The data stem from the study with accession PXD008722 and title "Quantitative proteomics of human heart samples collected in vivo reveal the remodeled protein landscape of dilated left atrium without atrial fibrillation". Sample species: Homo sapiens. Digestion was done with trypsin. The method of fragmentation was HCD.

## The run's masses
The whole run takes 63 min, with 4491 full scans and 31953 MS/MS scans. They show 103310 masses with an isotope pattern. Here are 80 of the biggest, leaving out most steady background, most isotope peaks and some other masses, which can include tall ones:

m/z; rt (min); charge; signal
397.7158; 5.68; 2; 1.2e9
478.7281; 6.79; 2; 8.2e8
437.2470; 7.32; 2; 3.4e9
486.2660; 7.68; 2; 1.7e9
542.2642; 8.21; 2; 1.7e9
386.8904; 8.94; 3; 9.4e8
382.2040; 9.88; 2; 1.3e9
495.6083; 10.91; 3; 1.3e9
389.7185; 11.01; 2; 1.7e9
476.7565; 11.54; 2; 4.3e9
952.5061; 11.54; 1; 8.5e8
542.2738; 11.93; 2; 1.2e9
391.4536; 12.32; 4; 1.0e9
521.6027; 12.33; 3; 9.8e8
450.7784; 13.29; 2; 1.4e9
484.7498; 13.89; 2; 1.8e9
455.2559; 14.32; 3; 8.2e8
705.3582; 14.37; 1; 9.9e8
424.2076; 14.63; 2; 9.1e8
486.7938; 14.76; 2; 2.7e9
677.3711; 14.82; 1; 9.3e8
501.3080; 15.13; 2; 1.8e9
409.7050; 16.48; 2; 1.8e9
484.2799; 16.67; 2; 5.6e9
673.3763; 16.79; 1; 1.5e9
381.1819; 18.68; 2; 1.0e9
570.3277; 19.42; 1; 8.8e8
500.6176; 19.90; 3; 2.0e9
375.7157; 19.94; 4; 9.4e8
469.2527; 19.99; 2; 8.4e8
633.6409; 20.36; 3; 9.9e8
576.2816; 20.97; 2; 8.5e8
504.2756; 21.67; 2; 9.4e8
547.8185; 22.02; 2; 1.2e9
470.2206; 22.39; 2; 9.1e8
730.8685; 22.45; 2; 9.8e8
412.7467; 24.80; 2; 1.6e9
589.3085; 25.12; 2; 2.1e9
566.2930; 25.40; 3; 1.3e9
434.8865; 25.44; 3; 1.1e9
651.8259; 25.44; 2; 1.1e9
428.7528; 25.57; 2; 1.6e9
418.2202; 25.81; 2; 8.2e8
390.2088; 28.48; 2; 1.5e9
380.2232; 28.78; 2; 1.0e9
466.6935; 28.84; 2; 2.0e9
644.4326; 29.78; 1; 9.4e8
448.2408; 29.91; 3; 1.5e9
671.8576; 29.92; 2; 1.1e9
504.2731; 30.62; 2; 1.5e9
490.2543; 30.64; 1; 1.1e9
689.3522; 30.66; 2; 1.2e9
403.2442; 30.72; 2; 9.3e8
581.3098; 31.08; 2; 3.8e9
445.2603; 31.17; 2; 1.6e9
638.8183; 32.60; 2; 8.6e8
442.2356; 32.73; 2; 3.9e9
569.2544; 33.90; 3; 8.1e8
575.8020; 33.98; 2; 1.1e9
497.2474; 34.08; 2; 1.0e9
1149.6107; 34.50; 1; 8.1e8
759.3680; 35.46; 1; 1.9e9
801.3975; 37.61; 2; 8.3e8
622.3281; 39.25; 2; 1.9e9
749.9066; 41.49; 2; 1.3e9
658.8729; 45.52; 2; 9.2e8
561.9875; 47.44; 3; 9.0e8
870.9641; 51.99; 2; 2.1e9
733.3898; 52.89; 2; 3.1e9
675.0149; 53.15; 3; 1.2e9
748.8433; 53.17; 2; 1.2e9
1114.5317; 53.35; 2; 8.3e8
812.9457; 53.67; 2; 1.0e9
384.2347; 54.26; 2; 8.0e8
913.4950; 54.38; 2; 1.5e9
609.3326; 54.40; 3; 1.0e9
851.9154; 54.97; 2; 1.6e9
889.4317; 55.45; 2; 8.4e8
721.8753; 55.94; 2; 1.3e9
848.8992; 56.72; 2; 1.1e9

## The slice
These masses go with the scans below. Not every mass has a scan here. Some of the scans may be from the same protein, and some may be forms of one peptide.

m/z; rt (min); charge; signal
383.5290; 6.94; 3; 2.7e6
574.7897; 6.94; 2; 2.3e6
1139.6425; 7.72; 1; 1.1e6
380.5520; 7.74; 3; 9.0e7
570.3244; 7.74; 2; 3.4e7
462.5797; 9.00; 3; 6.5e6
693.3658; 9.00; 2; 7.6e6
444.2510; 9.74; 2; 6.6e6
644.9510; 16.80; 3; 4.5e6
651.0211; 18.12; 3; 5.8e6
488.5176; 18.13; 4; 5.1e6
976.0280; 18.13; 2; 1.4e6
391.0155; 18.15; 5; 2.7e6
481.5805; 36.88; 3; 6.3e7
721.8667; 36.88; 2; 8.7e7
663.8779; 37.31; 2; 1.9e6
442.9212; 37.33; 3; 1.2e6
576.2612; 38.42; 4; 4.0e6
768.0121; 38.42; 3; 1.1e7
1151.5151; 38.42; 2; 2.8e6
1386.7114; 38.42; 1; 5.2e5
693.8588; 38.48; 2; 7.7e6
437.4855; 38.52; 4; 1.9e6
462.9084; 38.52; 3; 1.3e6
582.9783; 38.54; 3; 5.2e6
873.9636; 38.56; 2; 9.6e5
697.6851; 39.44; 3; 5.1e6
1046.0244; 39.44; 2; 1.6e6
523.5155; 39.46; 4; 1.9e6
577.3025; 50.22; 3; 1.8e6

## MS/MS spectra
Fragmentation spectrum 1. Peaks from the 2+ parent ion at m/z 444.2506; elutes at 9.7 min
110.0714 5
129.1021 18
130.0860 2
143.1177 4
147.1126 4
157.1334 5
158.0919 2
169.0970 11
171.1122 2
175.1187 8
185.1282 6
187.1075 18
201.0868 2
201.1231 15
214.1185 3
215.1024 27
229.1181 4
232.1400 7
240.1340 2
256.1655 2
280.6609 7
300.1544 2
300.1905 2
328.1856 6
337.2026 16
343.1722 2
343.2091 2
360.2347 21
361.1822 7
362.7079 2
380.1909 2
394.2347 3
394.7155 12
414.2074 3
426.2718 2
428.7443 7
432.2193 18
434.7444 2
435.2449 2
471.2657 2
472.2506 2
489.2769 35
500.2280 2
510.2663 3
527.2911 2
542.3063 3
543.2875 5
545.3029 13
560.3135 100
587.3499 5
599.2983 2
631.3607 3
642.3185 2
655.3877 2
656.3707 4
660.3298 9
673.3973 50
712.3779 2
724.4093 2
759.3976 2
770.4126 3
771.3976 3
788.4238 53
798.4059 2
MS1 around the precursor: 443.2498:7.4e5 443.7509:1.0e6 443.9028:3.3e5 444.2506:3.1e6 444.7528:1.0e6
Call: VDIAEGRK
Posterior probability: 0.99
Ion assignments: {"129.1021": "y1-H2O", "130.0860": "y1-NH3", "147.1126": "y1", "157.1334": "internal IA-CO", "185.1282": "internal IA", "187.1075": "a2", "201.0868": "internal AE", "201.1231": "internal DI-CO", "215.1024": "b2", "229.1181": "internal DI", "280.6609": "y5(2+)", "300.1544": "internal DIA", "300.1905": "a3", "328.1856": "b3", "337.2026": "y6(2+)", "343.1722": "internal EGR", "343.2091": "y3-NH3", "360.2347": "y3", "394.7155": "y7(2+)", "414.2074": "internal AEGR", "435.2449": "parent-H2O(2+)", "471.2657": "y4-H2O", "472.2506": "y4-NH3", "489.2769": "y4", "542.3063": "y5-H2O", "543.2875": "y5-NH3", "560.3135": "y5", "655.3877": "y6-H2O", "656.3707": "y6-NH3", "673.3973": "y6", "770.4126": "y7-H2O", "771.3976": "y7-NH3", "788.4238": "y7"}

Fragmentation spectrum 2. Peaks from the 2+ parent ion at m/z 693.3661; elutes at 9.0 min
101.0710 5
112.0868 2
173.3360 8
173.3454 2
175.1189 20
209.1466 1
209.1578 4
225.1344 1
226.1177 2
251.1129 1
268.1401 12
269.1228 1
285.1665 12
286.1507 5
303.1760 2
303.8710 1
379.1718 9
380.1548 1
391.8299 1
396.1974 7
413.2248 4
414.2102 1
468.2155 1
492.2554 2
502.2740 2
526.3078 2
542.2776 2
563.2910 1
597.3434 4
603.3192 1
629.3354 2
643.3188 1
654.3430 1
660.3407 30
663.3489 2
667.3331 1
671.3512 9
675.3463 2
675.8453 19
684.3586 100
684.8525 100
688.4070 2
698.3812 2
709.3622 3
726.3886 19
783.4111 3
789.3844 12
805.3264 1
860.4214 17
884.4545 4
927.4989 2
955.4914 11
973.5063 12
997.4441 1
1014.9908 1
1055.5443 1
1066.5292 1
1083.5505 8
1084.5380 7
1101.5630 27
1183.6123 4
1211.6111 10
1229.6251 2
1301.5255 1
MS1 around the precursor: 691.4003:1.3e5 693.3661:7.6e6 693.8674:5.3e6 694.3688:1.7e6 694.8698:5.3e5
Call: QRQLAEGTAQQR
Posterior probability: 0.99
Ion assignments: {"101.0710": "a1", "112.0868": "immonium R-NH3", "175.1189": "y1", "268.1401": "b2-NH3", "285.1665": "b2", "286.1507": "y2-NH3", "303.1760": "y2", "396.1974": "b3-NH3", "413.2248": "b3", "414.2102": "y3-NH3", "502.2740": "y4", "526.3078": "b4", "542.2776": "b10(2+)", "597.3434": "b5", "603.3192": "y5", "629.3354": "y11(2+)", "643.3188": "y6-NH3", "660.3407": "y6", "684.3586": "parent-H2O(2+)", "684.8525": "parent-NH3(2+)", "709.3622": "b6-NH3", "726.3886": "b6", "783.4111": "b7", "789.3844": "y7", "860.4214": "y8", "884.4545": "b8", "927.4989": "a9", "955.4914": "b9", "973.5063": "y9", "1066.5292": "b10-NH3", "1083.5505": "b10", "1084.5380": "y10-NH3", "1101.5630": "y10", "1183.6123": "a11", "1211.6111": "b11"}

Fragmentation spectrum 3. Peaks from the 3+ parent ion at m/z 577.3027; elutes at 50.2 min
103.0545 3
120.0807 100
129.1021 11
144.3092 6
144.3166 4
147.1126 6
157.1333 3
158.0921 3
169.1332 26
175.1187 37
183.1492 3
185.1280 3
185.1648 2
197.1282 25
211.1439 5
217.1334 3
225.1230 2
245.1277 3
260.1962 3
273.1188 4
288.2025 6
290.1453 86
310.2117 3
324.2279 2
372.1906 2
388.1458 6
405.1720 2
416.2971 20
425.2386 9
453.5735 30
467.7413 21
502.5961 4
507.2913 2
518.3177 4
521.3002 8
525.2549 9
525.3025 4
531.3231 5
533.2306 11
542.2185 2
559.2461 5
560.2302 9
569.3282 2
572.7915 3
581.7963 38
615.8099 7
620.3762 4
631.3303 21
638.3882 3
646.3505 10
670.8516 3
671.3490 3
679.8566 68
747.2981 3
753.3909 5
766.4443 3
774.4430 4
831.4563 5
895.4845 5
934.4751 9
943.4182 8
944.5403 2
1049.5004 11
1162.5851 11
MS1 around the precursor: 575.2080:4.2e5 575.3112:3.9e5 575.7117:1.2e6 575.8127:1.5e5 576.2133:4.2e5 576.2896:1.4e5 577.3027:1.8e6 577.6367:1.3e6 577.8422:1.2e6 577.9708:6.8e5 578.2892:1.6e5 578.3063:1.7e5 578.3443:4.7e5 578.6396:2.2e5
Call: (pyro)-QIFPVLDC(cam)KDDLRK
Posterior probability: 0.99
Ion assignments: {"120.0807": "immonium F", "129.1021": "y1-H2O", "147.1126": "y1", "197.1282": "a2", "217.1334": "internal FP-CO", "225.1230": "b2", "245.1277": "internal FP", "310.2117": "internal PVL", "372.1906": "b3", "416.2971": "y3", "425.2386": "internal PVLD", "453.5735": "y11(3+)", "467.7413": "y7(2+)", "502.5961": "y12(3+)", "525.2549": "y8(2+)", "531.3231": "y4", "572.7915": "y9-H2O(2+)", "581.7963": "y9(2+)", "631.3303": "y10(2+)", "646.3505": "y5", "670.8516": "y11-H2O(2+)", "671.3490": "y11-NH3(2+)", "679.8566": "y11(2+)", "753.3909": "y12(2+)", "774.4430": "y6", "934.4751": "y7", "1049.5004": "y8", "1162.5851": "y9"}

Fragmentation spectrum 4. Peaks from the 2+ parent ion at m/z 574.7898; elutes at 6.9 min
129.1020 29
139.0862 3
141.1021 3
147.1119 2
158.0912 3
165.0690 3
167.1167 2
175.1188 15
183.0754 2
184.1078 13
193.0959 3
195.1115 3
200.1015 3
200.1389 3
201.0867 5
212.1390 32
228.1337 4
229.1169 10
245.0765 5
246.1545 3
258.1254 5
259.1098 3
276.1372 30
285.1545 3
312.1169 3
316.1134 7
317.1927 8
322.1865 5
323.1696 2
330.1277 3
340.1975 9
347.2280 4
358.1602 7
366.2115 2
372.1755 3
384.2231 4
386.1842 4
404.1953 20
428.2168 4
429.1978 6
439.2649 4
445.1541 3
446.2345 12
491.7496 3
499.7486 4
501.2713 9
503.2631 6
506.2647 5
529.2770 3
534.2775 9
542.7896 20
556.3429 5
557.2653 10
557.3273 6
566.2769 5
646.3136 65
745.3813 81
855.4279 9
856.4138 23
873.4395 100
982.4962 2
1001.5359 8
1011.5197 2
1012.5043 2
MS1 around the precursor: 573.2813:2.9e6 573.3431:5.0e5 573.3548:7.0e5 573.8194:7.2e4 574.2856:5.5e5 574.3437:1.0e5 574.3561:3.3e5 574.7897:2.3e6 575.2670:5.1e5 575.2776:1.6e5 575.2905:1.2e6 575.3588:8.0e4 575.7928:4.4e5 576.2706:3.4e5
Call: M(ox)KQVAEEAAR
Posterior probability: 0.99
Ion assignments: {"158.0912": "y1-NH3", "175.1188": "y1", "183.0754": "internal AE-H2O", "200.1389": "internal QV-CO", "201.0867": "internal AE", "212.1390": "b2-CH4SO", "228.1337": "internal QV", "246.1545": "y2", "258.1254": "b2-H2O", "259.1098": "b2-NH3", "276.1372": "b2", "312.1169": "internal AEE-H2O", "317.1927": "y3", "330.1277": "internal AEE", "340.1975": "b3-CH4SO", "386.1842": "b3-H2O", "404.1953": "b3", "429.1978": "internal VAEE", "439.2649": "b4-CH4SO", "446.2345": "y4", "501.2713": "y9(2+)", "503.2631": "b4", "542.7896": "parent-CH4SO(2+)", "566.2769": "parent-NH3(2+)", "646.3136": "y6", "745.3813": "y7", "855.4279": "y8-H2O", "856.4138": "y8-NH3", "873.4395": "y8", "1001.5359": "y9"}

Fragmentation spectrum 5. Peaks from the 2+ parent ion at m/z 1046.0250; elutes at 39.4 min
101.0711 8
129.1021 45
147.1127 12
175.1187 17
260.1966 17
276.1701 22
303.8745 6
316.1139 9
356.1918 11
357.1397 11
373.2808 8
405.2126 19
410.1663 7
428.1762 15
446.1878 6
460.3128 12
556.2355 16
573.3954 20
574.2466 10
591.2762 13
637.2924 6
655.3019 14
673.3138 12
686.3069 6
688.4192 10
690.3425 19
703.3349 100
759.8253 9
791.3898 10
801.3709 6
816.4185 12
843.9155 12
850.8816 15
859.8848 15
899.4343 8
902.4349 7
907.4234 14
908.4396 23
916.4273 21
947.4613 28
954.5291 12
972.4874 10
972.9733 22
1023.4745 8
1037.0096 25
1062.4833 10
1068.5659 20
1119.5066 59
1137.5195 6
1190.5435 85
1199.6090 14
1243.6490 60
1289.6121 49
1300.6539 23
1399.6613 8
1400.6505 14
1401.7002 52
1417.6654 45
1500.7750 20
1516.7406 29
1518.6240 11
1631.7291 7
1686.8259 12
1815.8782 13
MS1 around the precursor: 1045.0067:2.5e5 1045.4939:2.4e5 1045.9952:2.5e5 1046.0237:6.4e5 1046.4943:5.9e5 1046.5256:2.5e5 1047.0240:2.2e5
Call: FKEGEVTTMNHEDLSLLK
Posterior probability: 0.99
Ion assignments: {"129.1021": "y1-H2O", "147.1127": "y1", "260.1966": "y2", "276.1701": "b2", "316.1139": "internal EGE", "373.2808": "y3", "405.2126": "b3", "460.3128": "y4", "573.3954": "y5", "574.2466": "b5-NH3", "591.2762": "b5", "673.3138": "b6-NH3", "688.4192": "y6", "690.3425": "b6", "759.8253": "b13(2+)", "791.3898": "b7", "843.9155": "y15(2+)", "850.8816": "b15-H2O(2+)", "859.8848": "b15(2+)", "899.4343": "y16-H2O(2+)", "907.4234": "b16-H2O(2+)", "908.4396": "y16(2+)", "916.4273": "b16(2+)", "954.5291": "y8", "972.4874": "y17(2+)", "972.9733": "b17(2+)", "1023.4745": "b9", "1037.0096": "parent-H2O(2+)", "1068.5659": "y9", "1119.5066": "b10-H2O", "1137.5195": "b10", "1199.6090": "y10", "1300.6539": "y11", "1401.7002": "y12", "1500.7750": "y13", "1631.7291": "b14", "1686.8259": "y15", "1815.8782": "y16"}

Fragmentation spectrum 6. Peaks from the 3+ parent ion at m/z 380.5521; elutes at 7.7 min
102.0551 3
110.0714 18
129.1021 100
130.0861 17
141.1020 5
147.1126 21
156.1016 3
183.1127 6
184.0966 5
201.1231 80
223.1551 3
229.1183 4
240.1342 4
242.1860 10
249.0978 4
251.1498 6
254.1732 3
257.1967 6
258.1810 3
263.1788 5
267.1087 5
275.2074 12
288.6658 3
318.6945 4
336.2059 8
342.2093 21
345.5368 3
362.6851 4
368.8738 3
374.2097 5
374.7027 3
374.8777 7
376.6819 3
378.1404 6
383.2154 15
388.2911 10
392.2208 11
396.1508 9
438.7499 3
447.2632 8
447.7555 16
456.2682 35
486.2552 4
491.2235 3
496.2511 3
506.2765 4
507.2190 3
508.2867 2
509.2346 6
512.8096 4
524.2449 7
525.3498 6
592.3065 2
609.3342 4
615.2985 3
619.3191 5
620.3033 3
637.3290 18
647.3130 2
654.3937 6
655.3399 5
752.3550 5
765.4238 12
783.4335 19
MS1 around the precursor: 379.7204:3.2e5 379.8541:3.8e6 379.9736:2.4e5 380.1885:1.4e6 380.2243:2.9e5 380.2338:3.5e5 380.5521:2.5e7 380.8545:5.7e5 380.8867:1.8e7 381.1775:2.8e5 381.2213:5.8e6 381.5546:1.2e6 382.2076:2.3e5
Call: DLKEEHLKK
Posterior probability: 0.99
Ion assignments: {"102.0551": "immonium E", "110.0714": "immonium H", "129.1021": "y1-H2O", "130.0861": "y1-NH3", "147.1126": "y1", "201.1231": "a2", "223.1551": "internal HL-CO", "229.1183": "b2", "242.1860": "internal LK", "249.0978": "internal EH-H2O", "251.1498": "internal HL", "257.1967": "y2-H2O", "258.1810": "y2-NH3", "263.1788": "y4(2+)", "267.1087": "internal EH", "275.2074": "y2", "318.6945": "y5-H2O(2+)", "342.2093": "y8(3+)", "374.8777": "parent-NH3(3+)", "376.6819": "b6(2+)", "378.1404": "internal EEH-H2O", "383.2154": "y6-H2O(2+)", "388.2911": "y3", "392.2208": "y6(2+)", "396.1508": "internal EEH", "447.2632": "y7-H2O(2+)", "447.7555": "y7-NH3(2+)", "456.2682": "y7(2+)", "486.2552": "b4", "508.2867": "internal EHLK", "509.2346": "internal EEHL", "512.8096": "y8(2+)", "524.2449": "internal KEEH", "525.3498": "y4", "615.2985": "b5", "654.3937": "y5", "752.3550": "b6", "765.4238": "y6-H2O", "783.4335": "y6"}

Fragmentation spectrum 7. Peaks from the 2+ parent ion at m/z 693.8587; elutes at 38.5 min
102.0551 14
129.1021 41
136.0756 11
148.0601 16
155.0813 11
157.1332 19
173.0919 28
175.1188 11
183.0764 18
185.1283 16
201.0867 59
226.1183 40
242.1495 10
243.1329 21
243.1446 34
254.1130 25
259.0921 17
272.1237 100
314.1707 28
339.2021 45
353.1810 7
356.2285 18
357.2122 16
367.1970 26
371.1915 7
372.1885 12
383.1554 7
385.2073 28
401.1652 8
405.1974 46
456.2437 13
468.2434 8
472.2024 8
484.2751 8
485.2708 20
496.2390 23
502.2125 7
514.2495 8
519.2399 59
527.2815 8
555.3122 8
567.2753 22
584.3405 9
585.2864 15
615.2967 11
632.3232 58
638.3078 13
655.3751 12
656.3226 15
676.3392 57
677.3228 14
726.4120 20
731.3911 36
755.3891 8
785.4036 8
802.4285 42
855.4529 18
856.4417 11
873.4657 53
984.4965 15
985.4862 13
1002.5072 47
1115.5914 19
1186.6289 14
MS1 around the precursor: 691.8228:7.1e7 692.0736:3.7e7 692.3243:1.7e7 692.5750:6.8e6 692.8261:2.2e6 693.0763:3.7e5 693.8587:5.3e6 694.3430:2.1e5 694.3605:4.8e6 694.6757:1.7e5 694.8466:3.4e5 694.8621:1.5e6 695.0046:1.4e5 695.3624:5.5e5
Call: EAALEAAVLNKEE
Posterior probability: 0.99
Ion assignments: {"102.0551": "a1", "148.0601": "y1", "157.1332": "internal AL-CO", "173.0919": "a2", "183.0764": "b2-H2O", "185.1283": "internal AL", "201.0867": "b2", "242.1495": "internal AAV", "243.1329": "internal LE", "243.1446": "internal NK", "254.1130": "b3-H2O", "259.0921": "y2-H2O", "272.1237": "b3", "314.1707": "internal ALE", "356.2285": "internal LNK", "357.2122": "a4", "367.1970": "b4-H2O", "371.1915": "internal EAAV", "372.1885": "internal NKE", "385.2073": "b4", "405.1974": "y3", "485.2708": "internal LNKE", "496.2390": "b5-H2O", "502.2125": "y4-NH3", "514.2495": "b5", "519.2399": "y4", "567.2753": "b6-H2O", "585.2864": "b6", "615.2967": "y5-NH3", "632.3232": "y5", "638.3078": "b7-H2O", "656.3226": "b7", "731.3911": "y6", "755.3891": "b8", "785.4036": "y7-NH3", "802.4285": "y7", "855.4529": "y8-H2O", "856.4417": "y8-NH3", "873.4657": "y8", "984.4965": "y9-H2O", "985.4862": "y9-NH3", "1002.5072": "y9", "1115.5914": "y10", "1186.6289": "y11"}

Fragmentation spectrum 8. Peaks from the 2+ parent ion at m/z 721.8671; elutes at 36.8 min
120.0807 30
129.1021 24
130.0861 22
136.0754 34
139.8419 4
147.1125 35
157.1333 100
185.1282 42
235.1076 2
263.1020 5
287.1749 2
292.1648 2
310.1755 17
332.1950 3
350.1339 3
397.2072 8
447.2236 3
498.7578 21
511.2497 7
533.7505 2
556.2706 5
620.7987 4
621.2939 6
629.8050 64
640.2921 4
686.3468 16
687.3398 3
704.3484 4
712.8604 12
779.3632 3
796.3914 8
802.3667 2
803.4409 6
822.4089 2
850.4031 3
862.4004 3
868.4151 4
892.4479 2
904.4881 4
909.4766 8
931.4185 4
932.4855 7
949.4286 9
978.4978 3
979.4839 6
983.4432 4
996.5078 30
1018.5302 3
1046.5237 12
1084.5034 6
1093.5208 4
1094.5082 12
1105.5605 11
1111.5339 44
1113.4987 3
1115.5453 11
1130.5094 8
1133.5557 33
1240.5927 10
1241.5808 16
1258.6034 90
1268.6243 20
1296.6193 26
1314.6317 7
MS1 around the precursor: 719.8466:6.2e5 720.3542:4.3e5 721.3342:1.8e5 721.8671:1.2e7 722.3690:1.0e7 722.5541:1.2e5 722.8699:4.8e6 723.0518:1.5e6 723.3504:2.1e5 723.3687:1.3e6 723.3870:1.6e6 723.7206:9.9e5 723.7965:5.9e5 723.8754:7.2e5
Call: AIFDSLRENSYK
Posterior probability: 0.99
Ion assignments: {"120.0807": "immonium F", "129.1021": "y1-H2O", "130.0861": "y1-NH3", "136.0754": "immonium Y", "147.1125": "y1", "157.1333": "a2", "185.1282": "b2", "235.1076": "internal FD-CO", "263.1020": "internal FD", "292.1648": "y2-H2O", "310.1755": "y2", "332.1950": "b3", "350.1339": "internal FDS", "397.2072": "y3", "447.2236": "b4", "498.7578": "y8(2+)", "511.2497": "y4", "556.2706": "y9(2+)", "620.7987": "y10-H2O(2+)", "621.2939": "y10-NH3(2+)", "629.8050": "y10(2+)", "640.2921": "y5", "686.3468": "y11(2+)", "712.8604": "parent-H2O(2+)", "779.3632": "y6-NH3", "796.3914": "y6", "803.4409": "b7", "892.4479": "y7-NH3", "904.4881": "a8", "909.4766": "y7", "932.4855": "b8", "978.4978": "y8-H2O", "979.4839": "y8-NH3", "996.5078": "y8", "1018.5302": "a9", "1046.5237": "b9", "1093.5208": "y9-H2O", "1094.5082": "y9-NH3", "1105.5605": "a10", "1111.5339": "y9", "1115.5453": "b10-H2O", "1133.5557": "b10", "1240.5927": "y10-H2O", "1241.5808": "y10-NH3", "1258.6034": "y10", "1268.6243": "a11", "1296.6193": "b11"}

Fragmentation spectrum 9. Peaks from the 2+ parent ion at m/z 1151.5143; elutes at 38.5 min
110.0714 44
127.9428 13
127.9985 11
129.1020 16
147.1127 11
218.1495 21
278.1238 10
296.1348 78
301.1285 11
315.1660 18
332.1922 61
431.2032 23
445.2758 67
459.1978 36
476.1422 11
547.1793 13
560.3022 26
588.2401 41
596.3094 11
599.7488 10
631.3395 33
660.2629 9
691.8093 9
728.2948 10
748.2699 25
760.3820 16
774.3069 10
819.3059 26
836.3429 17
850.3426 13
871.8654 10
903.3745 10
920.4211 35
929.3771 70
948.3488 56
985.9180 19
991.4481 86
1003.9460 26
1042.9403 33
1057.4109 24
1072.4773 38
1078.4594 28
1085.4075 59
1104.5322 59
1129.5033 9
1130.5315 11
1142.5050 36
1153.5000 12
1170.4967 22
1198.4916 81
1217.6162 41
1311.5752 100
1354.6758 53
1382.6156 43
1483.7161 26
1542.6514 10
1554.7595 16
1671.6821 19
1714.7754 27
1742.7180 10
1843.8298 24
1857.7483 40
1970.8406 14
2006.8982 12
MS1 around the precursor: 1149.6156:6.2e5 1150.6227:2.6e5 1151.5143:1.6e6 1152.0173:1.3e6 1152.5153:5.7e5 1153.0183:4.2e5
Call: TGHYEC(cam)AEHLIAC(cam)EADLNAK
Posterior probability: 0.99
Ion assignments: {"110.0714": "immonium H", "129.1020": "y1-H2O", "147.1127": "y1", "218.1495": "y2", "278.1238": "b3-H2O", "296.1348": "b3", "301.1285": "internal HY", "315.1660": "y3-NH3", "332.1922": "y3", "431.2032": "a4", "445.2758": "y4", "459.1978": "b4", "476.1422": "internal C(cam)EAD", "560.3022": "y5", "588.2401": "b5", "599.7488": "b10(2+)", "631.3395": "y6", "691.8093": "b12(2+)", "748.2699": "b6", "760.3820": "y7", "819.3059": "b7", "836.3429": "b14(2+)", "871.8654": "b15(2+)", "929.3771": "b16(2+)", "948.3488": "b8", "985.9180": "b17(2+)", "991.4481": "y9", "1003.9460": "y17(2+)", "1042.9403": "b18(2+)", "1057.4109": "a9", "1072.4773": "y18(2+)", "1078.4594": "b19(2+)", "1085.4075": "b9", "1104.5322": "y10", "1142.5050": "parent-H2O(2+)", "1170.4967": "a10", "1198.4916": "b10", "1217.6162": "y11", "1311.5752": "b11", "1354.6758": "y12", "1382.6156": "b12", "1483.7161": "y13", "1542.6514": "b13", "1554.7595": "y14", "1671.6821": "b14", "1714.7754": "y15", "1742.7180": "b15", "1843.8298": "y16", "1857.7483": "b16", "1970.8406": "b17", "2006.8982": "y17"}

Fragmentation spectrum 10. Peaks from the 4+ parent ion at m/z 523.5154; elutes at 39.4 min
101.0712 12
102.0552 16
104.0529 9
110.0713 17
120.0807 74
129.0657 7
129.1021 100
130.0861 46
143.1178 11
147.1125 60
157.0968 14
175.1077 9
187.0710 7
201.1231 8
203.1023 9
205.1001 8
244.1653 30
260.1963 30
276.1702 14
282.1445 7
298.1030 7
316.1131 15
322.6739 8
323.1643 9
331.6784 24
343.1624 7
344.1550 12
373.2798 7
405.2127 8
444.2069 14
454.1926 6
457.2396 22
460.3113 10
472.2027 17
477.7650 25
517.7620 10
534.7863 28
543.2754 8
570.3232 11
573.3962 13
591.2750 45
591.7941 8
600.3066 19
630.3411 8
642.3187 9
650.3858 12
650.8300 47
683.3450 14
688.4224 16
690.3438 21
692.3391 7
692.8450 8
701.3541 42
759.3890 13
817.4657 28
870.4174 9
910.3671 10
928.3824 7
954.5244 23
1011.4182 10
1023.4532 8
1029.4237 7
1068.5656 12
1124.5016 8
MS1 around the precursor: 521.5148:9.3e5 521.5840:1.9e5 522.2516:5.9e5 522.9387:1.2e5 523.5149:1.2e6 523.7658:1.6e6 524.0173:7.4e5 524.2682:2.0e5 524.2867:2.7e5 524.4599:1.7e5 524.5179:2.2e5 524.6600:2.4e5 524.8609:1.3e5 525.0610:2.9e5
Same neutral mass as scan 5, in a different charge state and at about the same time. Recurring here: that scan's y1, y2, y3, y4, y5, y6, y8 and y9.
Call: FKEGEVTTMNHEDLSLLK
Posterior probability: 0.99
Ion assignments: {"102.0552": "immonium E", "104.0529": "immonium M", "110.0713": "immonium H", "120.0807": "immonium F", "129.1021": "y1-H2O", "130.0861": "y1-NH3", "147.1125": "y1", "175.1077": "internal TT-CO", "187.0710": "internal EG", "201.1231": "internal VT", "203.1023": "internal TT", "260.1963": "y2", "276.1702": "b2", "298.1030": "internal EGE-H2O", "316.1131": "internal EGE", "373.2798": "y3", "405.2127": "b3", "444.2069": "internal KEGE", "460.3113": "y4", "477.7650": "y8(2+)", "534.7863": "y9(2+)", "573.3962": "y5", "591.2750": "b5", "591.7941": "y10-NH3(2+)", "600.3066": "y10(2+)", "642.3187": "y11-NH3(2+)", "650.8300": "y11(2+)", "688.4224": "y6", "690.3438": "b6", "692.8450": "y12-NH3(2+)", "701.3541": "y12(2+)", "817.4657": "y7", "954.5244": "y8", "1068.5656": "y9"}

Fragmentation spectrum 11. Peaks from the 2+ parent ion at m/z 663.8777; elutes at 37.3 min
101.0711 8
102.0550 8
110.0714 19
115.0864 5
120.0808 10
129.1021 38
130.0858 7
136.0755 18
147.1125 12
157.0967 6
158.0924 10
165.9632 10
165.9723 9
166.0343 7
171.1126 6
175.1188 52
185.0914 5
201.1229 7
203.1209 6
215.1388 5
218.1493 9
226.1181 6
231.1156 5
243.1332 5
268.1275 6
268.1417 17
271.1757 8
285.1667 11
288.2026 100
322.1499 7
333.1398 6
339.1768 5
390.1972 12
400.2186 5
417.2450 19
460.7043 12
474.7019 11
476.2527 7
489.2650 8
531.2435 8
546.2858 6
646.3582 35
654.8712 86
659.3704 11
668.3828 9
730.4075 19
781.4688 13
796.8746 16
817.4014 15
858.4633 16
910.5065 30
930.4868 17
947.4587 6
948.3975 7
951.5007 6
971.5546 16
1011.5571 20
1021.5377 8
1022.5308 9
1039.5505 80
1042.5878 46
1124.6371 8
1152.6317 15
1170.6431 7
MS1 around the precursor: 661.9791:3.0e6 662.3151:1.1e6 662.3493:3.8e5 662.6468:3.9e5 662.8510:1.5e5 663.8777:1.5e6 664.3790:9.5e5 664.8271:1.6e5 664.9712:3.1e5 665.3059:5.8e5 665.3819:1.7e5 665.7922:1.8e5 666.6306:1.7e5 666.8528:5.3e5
Call: QRALQALEELR
Posterior probability: 0.99
Ion assignments: {"101.0711": "a1", "102.0550": "immonium E", "158.0924": "y1-NH3", "175.1188": "y1", "215.1388": "internal LE-CO", "243.1332": "internal LE", "268.1417": "b2-NH3", "271.1757": "y2-NH3", "285.1667": "b2", "288.2026": "y2", "339.1768": "b3-NH3", "400.2186": "y3-NH3", "417.2450": "y3", "546.2858": "y4", "654.8712": "parent-H2O(2+)", "659.3704": "y5", "668.3828": "b6", "730.4075": "y6", "781.4688": "b7", "858.4633": "y7", "910.5065": "b8", "971.5546": "y8", "1011.5571": "a9", "1021.5377": "b9-H2O", "1022.5308": "b9-NH3", "1039.5505": "b9", "1042.5878": "y9", "1124.6371": "a10", "1152.6317": "b10"}

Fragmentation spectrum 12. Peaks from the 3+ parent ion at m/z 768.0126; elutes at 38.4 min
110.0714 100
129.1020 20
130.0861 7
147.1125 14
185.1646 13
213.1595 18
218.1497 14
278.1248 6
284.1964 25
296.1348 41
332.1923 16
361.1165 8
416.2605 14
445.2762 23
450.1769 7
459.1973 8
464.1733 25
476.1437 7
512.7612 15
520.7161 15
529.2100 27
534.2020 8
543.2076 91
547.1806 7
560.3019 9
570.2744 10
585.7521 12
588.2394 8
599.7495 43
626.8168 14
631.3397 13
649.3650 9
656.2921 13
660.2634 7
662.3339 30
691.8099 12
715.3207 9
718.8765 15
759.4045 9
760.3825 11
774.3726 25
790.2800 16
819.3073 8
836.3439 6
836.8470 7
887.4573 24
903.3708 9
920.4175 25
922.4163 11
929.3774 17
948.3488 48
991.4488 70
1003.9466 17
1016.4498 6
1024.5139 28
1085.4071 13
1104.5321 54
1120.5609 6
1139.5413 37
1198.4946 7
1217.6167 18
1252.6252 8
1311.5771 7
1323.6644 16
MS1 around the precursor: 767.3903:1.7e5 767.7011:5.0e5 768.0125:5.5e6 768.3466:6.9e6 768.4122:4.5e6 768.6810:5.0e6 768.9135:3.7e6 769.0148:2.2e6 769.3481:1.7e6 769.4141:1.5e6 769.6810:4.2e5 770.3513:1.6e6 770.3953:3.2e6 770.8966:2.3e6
Same neutral mass as scan 9, in a different charge state and at about the same time. Recurring here: that scan's y4, y5, y6, y7, y9, y10, y11 and y17(2+).
Call: TGHYEC(cam)AEHLIAC(cam)EADLNAK
Posterior probability: 0.99
Ion assignments: {"110.0714": "immonium H", "129.1020": "y1-H2O", "130.0861": "y1-NH3", "147.1125": "y1", "218.1497": "y2", "278.1248": "b3-H2O", "296.1348": "b3", "332.1923": "y3", "361.1165": "internal EC(cam)A", "445.2762": "y4", "459.1973": "b4", "476.1437": "internal C(cam)EAD", "534.2020": "b9-H2O(2+)", "543.2076": "b9(2+)", "560.3019": "y5", "588.2394": "b5", "599.7495": "b10(2+)", "631.3397": "y6", "656.2921": "b11(2+)", "691.8099": "b12(2+)", "715.3207": "y18(3+)", "760.3825": "y7", "819.3073": "b7", "836.3439": "b14(2+)", "836.8470": "b14(2+)+i", "920.4175": "y8", "922.4163": "y16(2+)", "929.3774": "b16(2+)", "948.3488": "b8", "991.4488": "y9", "1003.9466": "y17(2+)", "1085.4071": "b9", "1104.5321": "y10", "1198.4946": "b10", "1217.6167": "y11", "1311.5771": "b11"}

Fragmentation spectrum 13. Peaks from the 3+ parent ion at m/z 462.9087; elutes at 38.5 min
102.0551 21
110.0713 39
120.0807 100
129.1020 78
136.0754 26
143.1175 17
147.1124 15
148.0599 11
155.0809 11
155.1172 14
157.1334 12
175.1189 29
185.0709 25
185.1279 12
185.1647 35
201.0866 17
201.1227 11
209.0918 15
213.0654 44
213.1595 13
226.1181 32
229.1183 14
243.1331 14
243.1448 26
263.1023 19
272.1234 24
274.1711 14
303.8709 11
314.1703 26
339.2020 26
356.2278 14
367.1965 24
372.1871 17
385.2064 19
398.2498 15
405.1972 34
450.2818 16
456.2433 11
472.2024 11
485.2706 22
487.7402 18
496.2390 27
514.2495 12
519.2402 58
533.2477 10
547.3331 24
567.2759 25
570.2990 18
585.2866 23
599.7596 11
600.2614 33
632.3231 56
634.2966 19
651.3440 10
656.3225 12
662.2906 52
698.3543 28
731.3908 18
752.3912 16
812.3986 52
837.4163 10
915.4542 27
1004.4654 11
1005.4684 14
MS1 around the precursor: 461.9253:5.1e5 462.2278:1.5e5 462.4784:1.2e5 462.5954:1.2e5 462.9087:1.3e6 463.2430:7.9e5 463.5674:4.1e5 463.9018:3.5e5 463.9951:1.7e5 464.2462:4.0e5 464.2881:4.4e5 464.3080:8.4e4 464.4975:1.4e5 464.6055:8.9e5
The same neutral mass as scan 7, in a different charge state and at about the same time. Recurring here: that scan's b5, b6, b7, y1, y3, y4, y5 and y6.
Call: EAALEAAVLNKEE
Posterior probability: 0.99
Ion assignments: {"102.0551": "a1", "148.0599": "y1", "201.0866": "b2", "272.1234": "b3", "314.1703": "internal ALE", "356.2278": "internal LNK", "367.1965": "b4-H2O", "372.1871": "internal NKE", "385.2064": "b4", "405.1972": "y3", "485.2706": "internal LNKE", "496.2390": "b5-H2O", "514.2495": "b5", "519.2402": "y4", "567.2759": "b6-H2O", "585.2866": "b6", "632.3231": "y5", "656.3225": "b7", "731.3908": "y6"}

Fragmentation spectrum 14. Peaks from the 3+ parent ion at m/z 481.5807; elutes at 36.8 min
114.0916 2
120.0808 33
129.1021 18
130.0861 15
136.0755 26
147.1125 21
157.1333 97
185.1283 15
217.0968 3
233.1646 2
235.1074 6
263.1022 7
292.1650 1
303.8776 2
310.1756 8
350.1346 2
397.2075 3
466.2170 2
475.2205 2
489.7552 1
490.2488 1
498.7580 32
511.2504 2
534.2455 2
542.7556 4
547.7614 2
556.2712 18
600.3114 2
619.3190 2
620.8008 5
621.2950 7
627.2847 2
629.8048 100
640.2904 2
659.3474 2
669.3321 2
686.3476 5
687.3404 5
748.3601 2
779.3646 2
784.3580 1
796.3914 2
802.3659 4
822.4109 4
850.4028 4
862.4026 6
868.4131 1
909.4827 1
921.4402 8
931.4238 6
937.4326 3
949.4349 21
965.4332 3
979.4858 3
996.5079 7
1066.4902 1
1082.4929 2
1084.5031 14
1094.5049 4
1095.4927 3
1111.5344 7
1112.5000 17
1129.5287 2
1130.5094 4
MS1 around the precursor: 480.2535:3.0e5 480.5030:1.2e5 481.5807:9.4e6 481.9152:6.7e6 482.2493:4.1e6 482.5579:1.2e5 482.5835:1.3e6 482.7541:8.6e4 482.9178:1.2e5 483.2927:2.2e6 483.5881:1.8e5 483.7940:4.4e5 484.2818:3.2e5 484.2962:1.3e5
Same neutral mass as scan 8, at another charge and at about the same time. Recurring here: scan 8's y6, y7, y8, y8(2+), y9, y9(2+), y10(2+) and y11(2+).
Call: AIFDSLRENSYK
Posterior probability: 0.99
Ion assignments: {"120.0808": "immonium F", "129.1021": "y1-H2O", "130.0861": "y1-NH3", "136.0755": "immonium Y", "147.1125": "y1", "157.1333": "a2", "185.1283": "b2", "235.1074": "internal FD-CO", "263.1022": "internal FD", "292.1650": "y2-H2O", "310.1756": "y2", "350.1346": "internal FDS", "397.2075": "y3", "489.7552": "y8-H2O(2+)", "490.2488": "y8-NH3(2+)", "498.7580": "y8(2+)", "511.2504": "y4", "547.7614": "y9-NH3(2+)", "556.2712": "y9(2+)", "620.8008": "y10-H2O(2+)", "621.2950": "y10-NH3(2+)", "629.8048": "y10(2+)", "640.2904": "y5", "686.3476": "y11(2+)", "779.3646": "y6-NH3", "796.3914": "y6", "909.4827": "y7", "979.4858": "y8-NH3", "996.5079": "y8", "1094.5049": "y9-NH3", "1111.5344": "y9"}

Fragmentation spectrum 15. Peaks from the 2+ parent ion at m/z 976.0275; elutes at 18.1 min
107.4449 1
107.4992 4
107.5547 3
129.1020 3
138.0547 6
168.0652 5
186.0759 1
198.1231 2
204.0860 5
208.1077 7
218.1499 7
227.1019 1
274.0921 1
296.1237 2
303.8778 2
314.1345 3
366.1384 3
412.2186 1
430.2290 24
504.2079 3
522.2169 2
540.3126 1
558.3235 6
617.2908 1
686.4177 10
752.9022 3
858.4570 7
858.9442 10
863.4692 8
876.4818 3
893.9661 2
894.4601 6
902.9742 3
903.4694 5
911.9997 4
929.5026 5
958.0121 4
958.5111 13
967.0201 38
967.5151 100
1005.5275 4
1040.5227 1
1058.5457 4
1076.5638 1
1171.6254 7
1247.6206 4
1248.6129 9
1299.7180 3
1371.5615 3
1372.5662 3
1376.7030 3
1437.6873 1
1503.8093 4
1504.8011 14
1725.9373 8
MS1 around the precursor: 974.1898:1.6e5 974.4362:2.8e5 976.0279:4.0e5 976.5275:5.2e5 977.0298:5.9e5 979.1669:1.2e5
Call: QPPESLKLEAGDKKPDAK
Posterior probability: 0.99
Ion assignments: {"129.1020": "y1-H2O", "198.1231": "a2", "208.1077": "b2-H2O", "218.1499": "y2", "227.1019": "internal PE", "296.1237": "internal PES-H2O", "314.1345": "internal PES", "412.2186": "y4-H2O", "430.2290": "y4", "522.2169": "b5-NH3", "540.3126": "y5-H2O", "558.3235": "y5", "686.4177": "y6", "752.9022": "b14-NH3(2+)", "858.9442": "b16-NH3(2+)", "863.4692": "y16(2+)", "876.4818": "b8-NH3", "893.9661": "b17-H2O(2+)", "894.4601": "b17-NH3(2+)", "902.9742": "b17(2+)", "903.4694": "b17(2+)+i", "911.9997": "y17(2+)", "929.5026": "y9", "967.0201": "parent-H2O(2+)", "967.5151": "parent-NH3(2+)", "1005.5275": "b9-NH3", "1058.5457": "y10", "1076.5638": "b10-NH3", "1171.6254": "y11", "1247.6206": "b12-H2O", "1248.6129": "b12-NH3", "1299.7180": "y12", "1376.7030": "b13-NH3", "1503.8093": "b14-H2O", "1504.8011": "b14-NH3", "1725.9373": "y16"}

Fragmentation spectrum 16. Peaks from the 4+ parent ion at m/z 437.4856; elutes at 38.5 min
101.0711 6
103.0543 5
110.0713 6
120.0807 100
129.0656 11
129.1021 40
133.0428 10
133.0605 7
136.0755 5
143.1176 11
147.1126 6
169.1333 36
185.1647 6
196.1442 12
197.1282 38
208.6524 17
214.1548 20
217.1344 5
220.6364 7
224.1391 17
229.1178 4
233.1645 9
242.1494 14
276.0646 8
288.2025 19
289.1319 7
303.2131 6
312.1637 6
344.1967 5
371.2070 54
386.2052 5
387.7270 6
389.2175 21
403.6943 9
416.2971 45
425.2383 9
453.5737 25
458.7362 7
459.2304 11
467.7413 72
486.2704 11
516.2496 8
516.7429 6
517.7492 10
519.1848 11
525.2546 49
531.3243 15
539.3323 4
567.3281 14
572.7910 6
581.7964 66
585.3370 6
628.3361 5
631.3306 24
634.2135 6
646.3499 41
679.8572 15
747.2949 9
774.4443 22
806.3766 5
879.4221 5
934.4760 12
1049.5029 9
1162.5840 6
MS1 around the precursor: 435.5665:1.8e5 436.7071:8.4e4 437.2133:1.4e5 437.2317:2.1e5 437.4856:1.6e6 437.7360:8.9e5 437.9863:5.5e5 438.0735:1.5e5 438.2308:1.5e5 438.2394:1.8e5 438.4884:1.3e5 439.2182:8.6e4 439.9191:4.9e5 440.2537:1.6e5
Against scan 3, the neutral mass is about 17.03 Da heavier. The peaks in common include that scan's y7(2+), y8, y8(2+), y9, y9(2+), y10(2+), y11(2+) and y11(3+). Moved by the same mass: scan 3's b2 to 242.1494, b3 to 389.2175.
Call: QIFPVLDC(cam)KDDLRK
Posterior probability: 0.99
Ion assignments: {"101.0711": "a1", "120.0807": "immonium F", "129.1021": "y1-H2O", "133.0428": "immonium C(cam)", "147.1126": "y1", "169.1333": "internal PV-CO", "197.1282": "internal PV", "208.6524": "y3(2+)", "214.1548": "a2", "224.1391": "b2-H2O", "229.1178": "internal LD", "242.1494": "b2", "276.0646": "internal DC(cam)", "289.1319": "internal C(cam)K", "303.2131": "y2", "312.1637": "y7(3+)", "344.1967": "internal FPV", "371.2070": "b3-H2O", "387.7270": "y6(2+)", "389.2175": "b3", "416.2971": "y3", "425.2383": "internal PVLD", "453.5737": "y11(3+)", "458.7362": "y7-H2O(2+)", "459.2304": "y7-NH3(2+)", "467.7413": "y7(2+)", "486.2704": "b4", "516.2496": "y8-H2O(2+)", "516.7429": "y8-NH3(2+)", "519.1848": "internal DC(cam)KD", "525.2546": "y8(2+)", "531.3243": "y4", "567.3281": "b5-H2O", "572.7910": "y9-H2O(2+)", "581.7964": "y9(2+)", "585.3370": "b5", "628.3361": "y5-H2O", "631.3306": "y10(2+)", "646.3499": "y5", "679.8572": "y11(2+)", "774.4443": "y6", "934.4760": "y7", "1049.5029": "y8", "1162.5840": "y9"}

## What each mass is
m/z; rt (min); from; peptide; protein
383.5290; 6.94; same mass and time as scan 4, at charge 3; M(ox)KQVAEEAAR; PLEC
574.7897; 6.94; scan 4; M(ox)KQVAEEAAR; PLEC
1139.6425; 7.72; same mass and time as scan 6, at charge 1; DLKEEHLKK; CBR4
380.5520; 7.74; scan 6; DLKEEHLKK; CBR4
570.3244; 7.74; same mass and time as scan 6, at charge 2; DLKEEHLKK; CBR4
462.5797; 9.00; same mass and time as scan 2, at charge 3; QRQLAEGTAQQR; PLEC
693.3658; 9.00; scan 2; QRQLAEGTAQQR; PLEC
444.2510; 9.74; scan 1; VDIAEGRK; EIF4H
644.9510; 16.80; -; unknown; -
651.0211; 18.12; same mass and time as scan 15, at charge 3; QPPESLKLEAGDKKPDAK; NDUFS3
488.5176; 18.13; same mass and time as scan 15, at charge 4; QPPESLKLEAGDKKPDAK; NDUFS3
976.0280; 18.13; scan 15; QPPESLKLEAGDKKPDAK; NDUFS3
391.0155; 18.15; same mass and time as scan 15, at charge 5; QPPESLKLEAGDKKPDAK; NDUFS3
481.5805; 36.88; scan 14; AIFDSLRENSYK; ANKRD1
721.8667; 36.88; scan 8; AIFDSLRENSYK; ANKRD1
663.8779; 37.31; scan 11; QRALQALEELR; PLEC
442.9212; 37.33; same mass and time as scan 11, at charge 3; QRALQALEELR; PLEC
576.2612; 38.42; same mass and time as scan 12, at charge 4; TGHYEC(cam)AEHLIAC(cam)EADLNAK; ANKRD1
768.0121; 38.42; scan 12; TGHYEC(cam)AEHLIAC(cam)EADLNAK; ANKRD1
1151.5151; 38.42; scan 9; TGHYEC(cam)AEHLIAC(cam)EADLNAK; ANKRD1
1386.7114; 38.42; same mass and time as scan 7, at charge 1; EAALEAAVLNKEE; FAM120A
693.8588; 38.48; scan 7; EAALEAAVLNKEE; FAM120A
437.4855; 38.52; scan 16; QIFPVLDC(cam)KDDLRK; SUPV3L1
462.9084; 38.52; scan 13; EAALEAAVLNKEE; FAM120A
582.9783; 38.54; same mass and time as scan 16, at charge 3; QIFPVLDC(cam)KDDLRK; SUPV3L1
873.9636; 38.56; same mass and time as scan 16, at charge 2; QIFPVLDC(cam)KDDLRK; SUPV3L1
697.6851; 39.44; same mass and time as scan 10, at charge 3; FKEGEVTTMNHEDLSLLK; SUPV3L1
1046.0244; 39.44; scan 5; FKEGEVTTMNHEDLSLLK; SUPV3L1
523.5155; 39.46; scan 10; FKEGEVTTMNHEDLSLLK; SUPV3L1
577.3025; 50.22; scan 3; (pyro)-QIFPVLDC(cam)KDDLRK; SUPV3L1

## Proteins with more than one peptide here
- Scans 2, 4 and 11: 3 peptides of Plectin (PLEC, Q15149). These scans cover residues 1669-1679, 1834-1845 and 2410-2419 of its 4684 residues.
- Scans 3, 5, 10 and 16: 2 peptides of ATP-dependent RNA helicase SUPV3L1, mitochondrial (SUPV3L1, Q8IYB8). These scans cover residues 168-181 and 478-495 of its 786 residues.
- Scans 8, 9, 12 and 14: 2 peptides of Ankyrin repeat domain-containing protein 1 (ANKRD1, Q15327). These scans cover residues 229-248 and 301-312 of its 319 residues.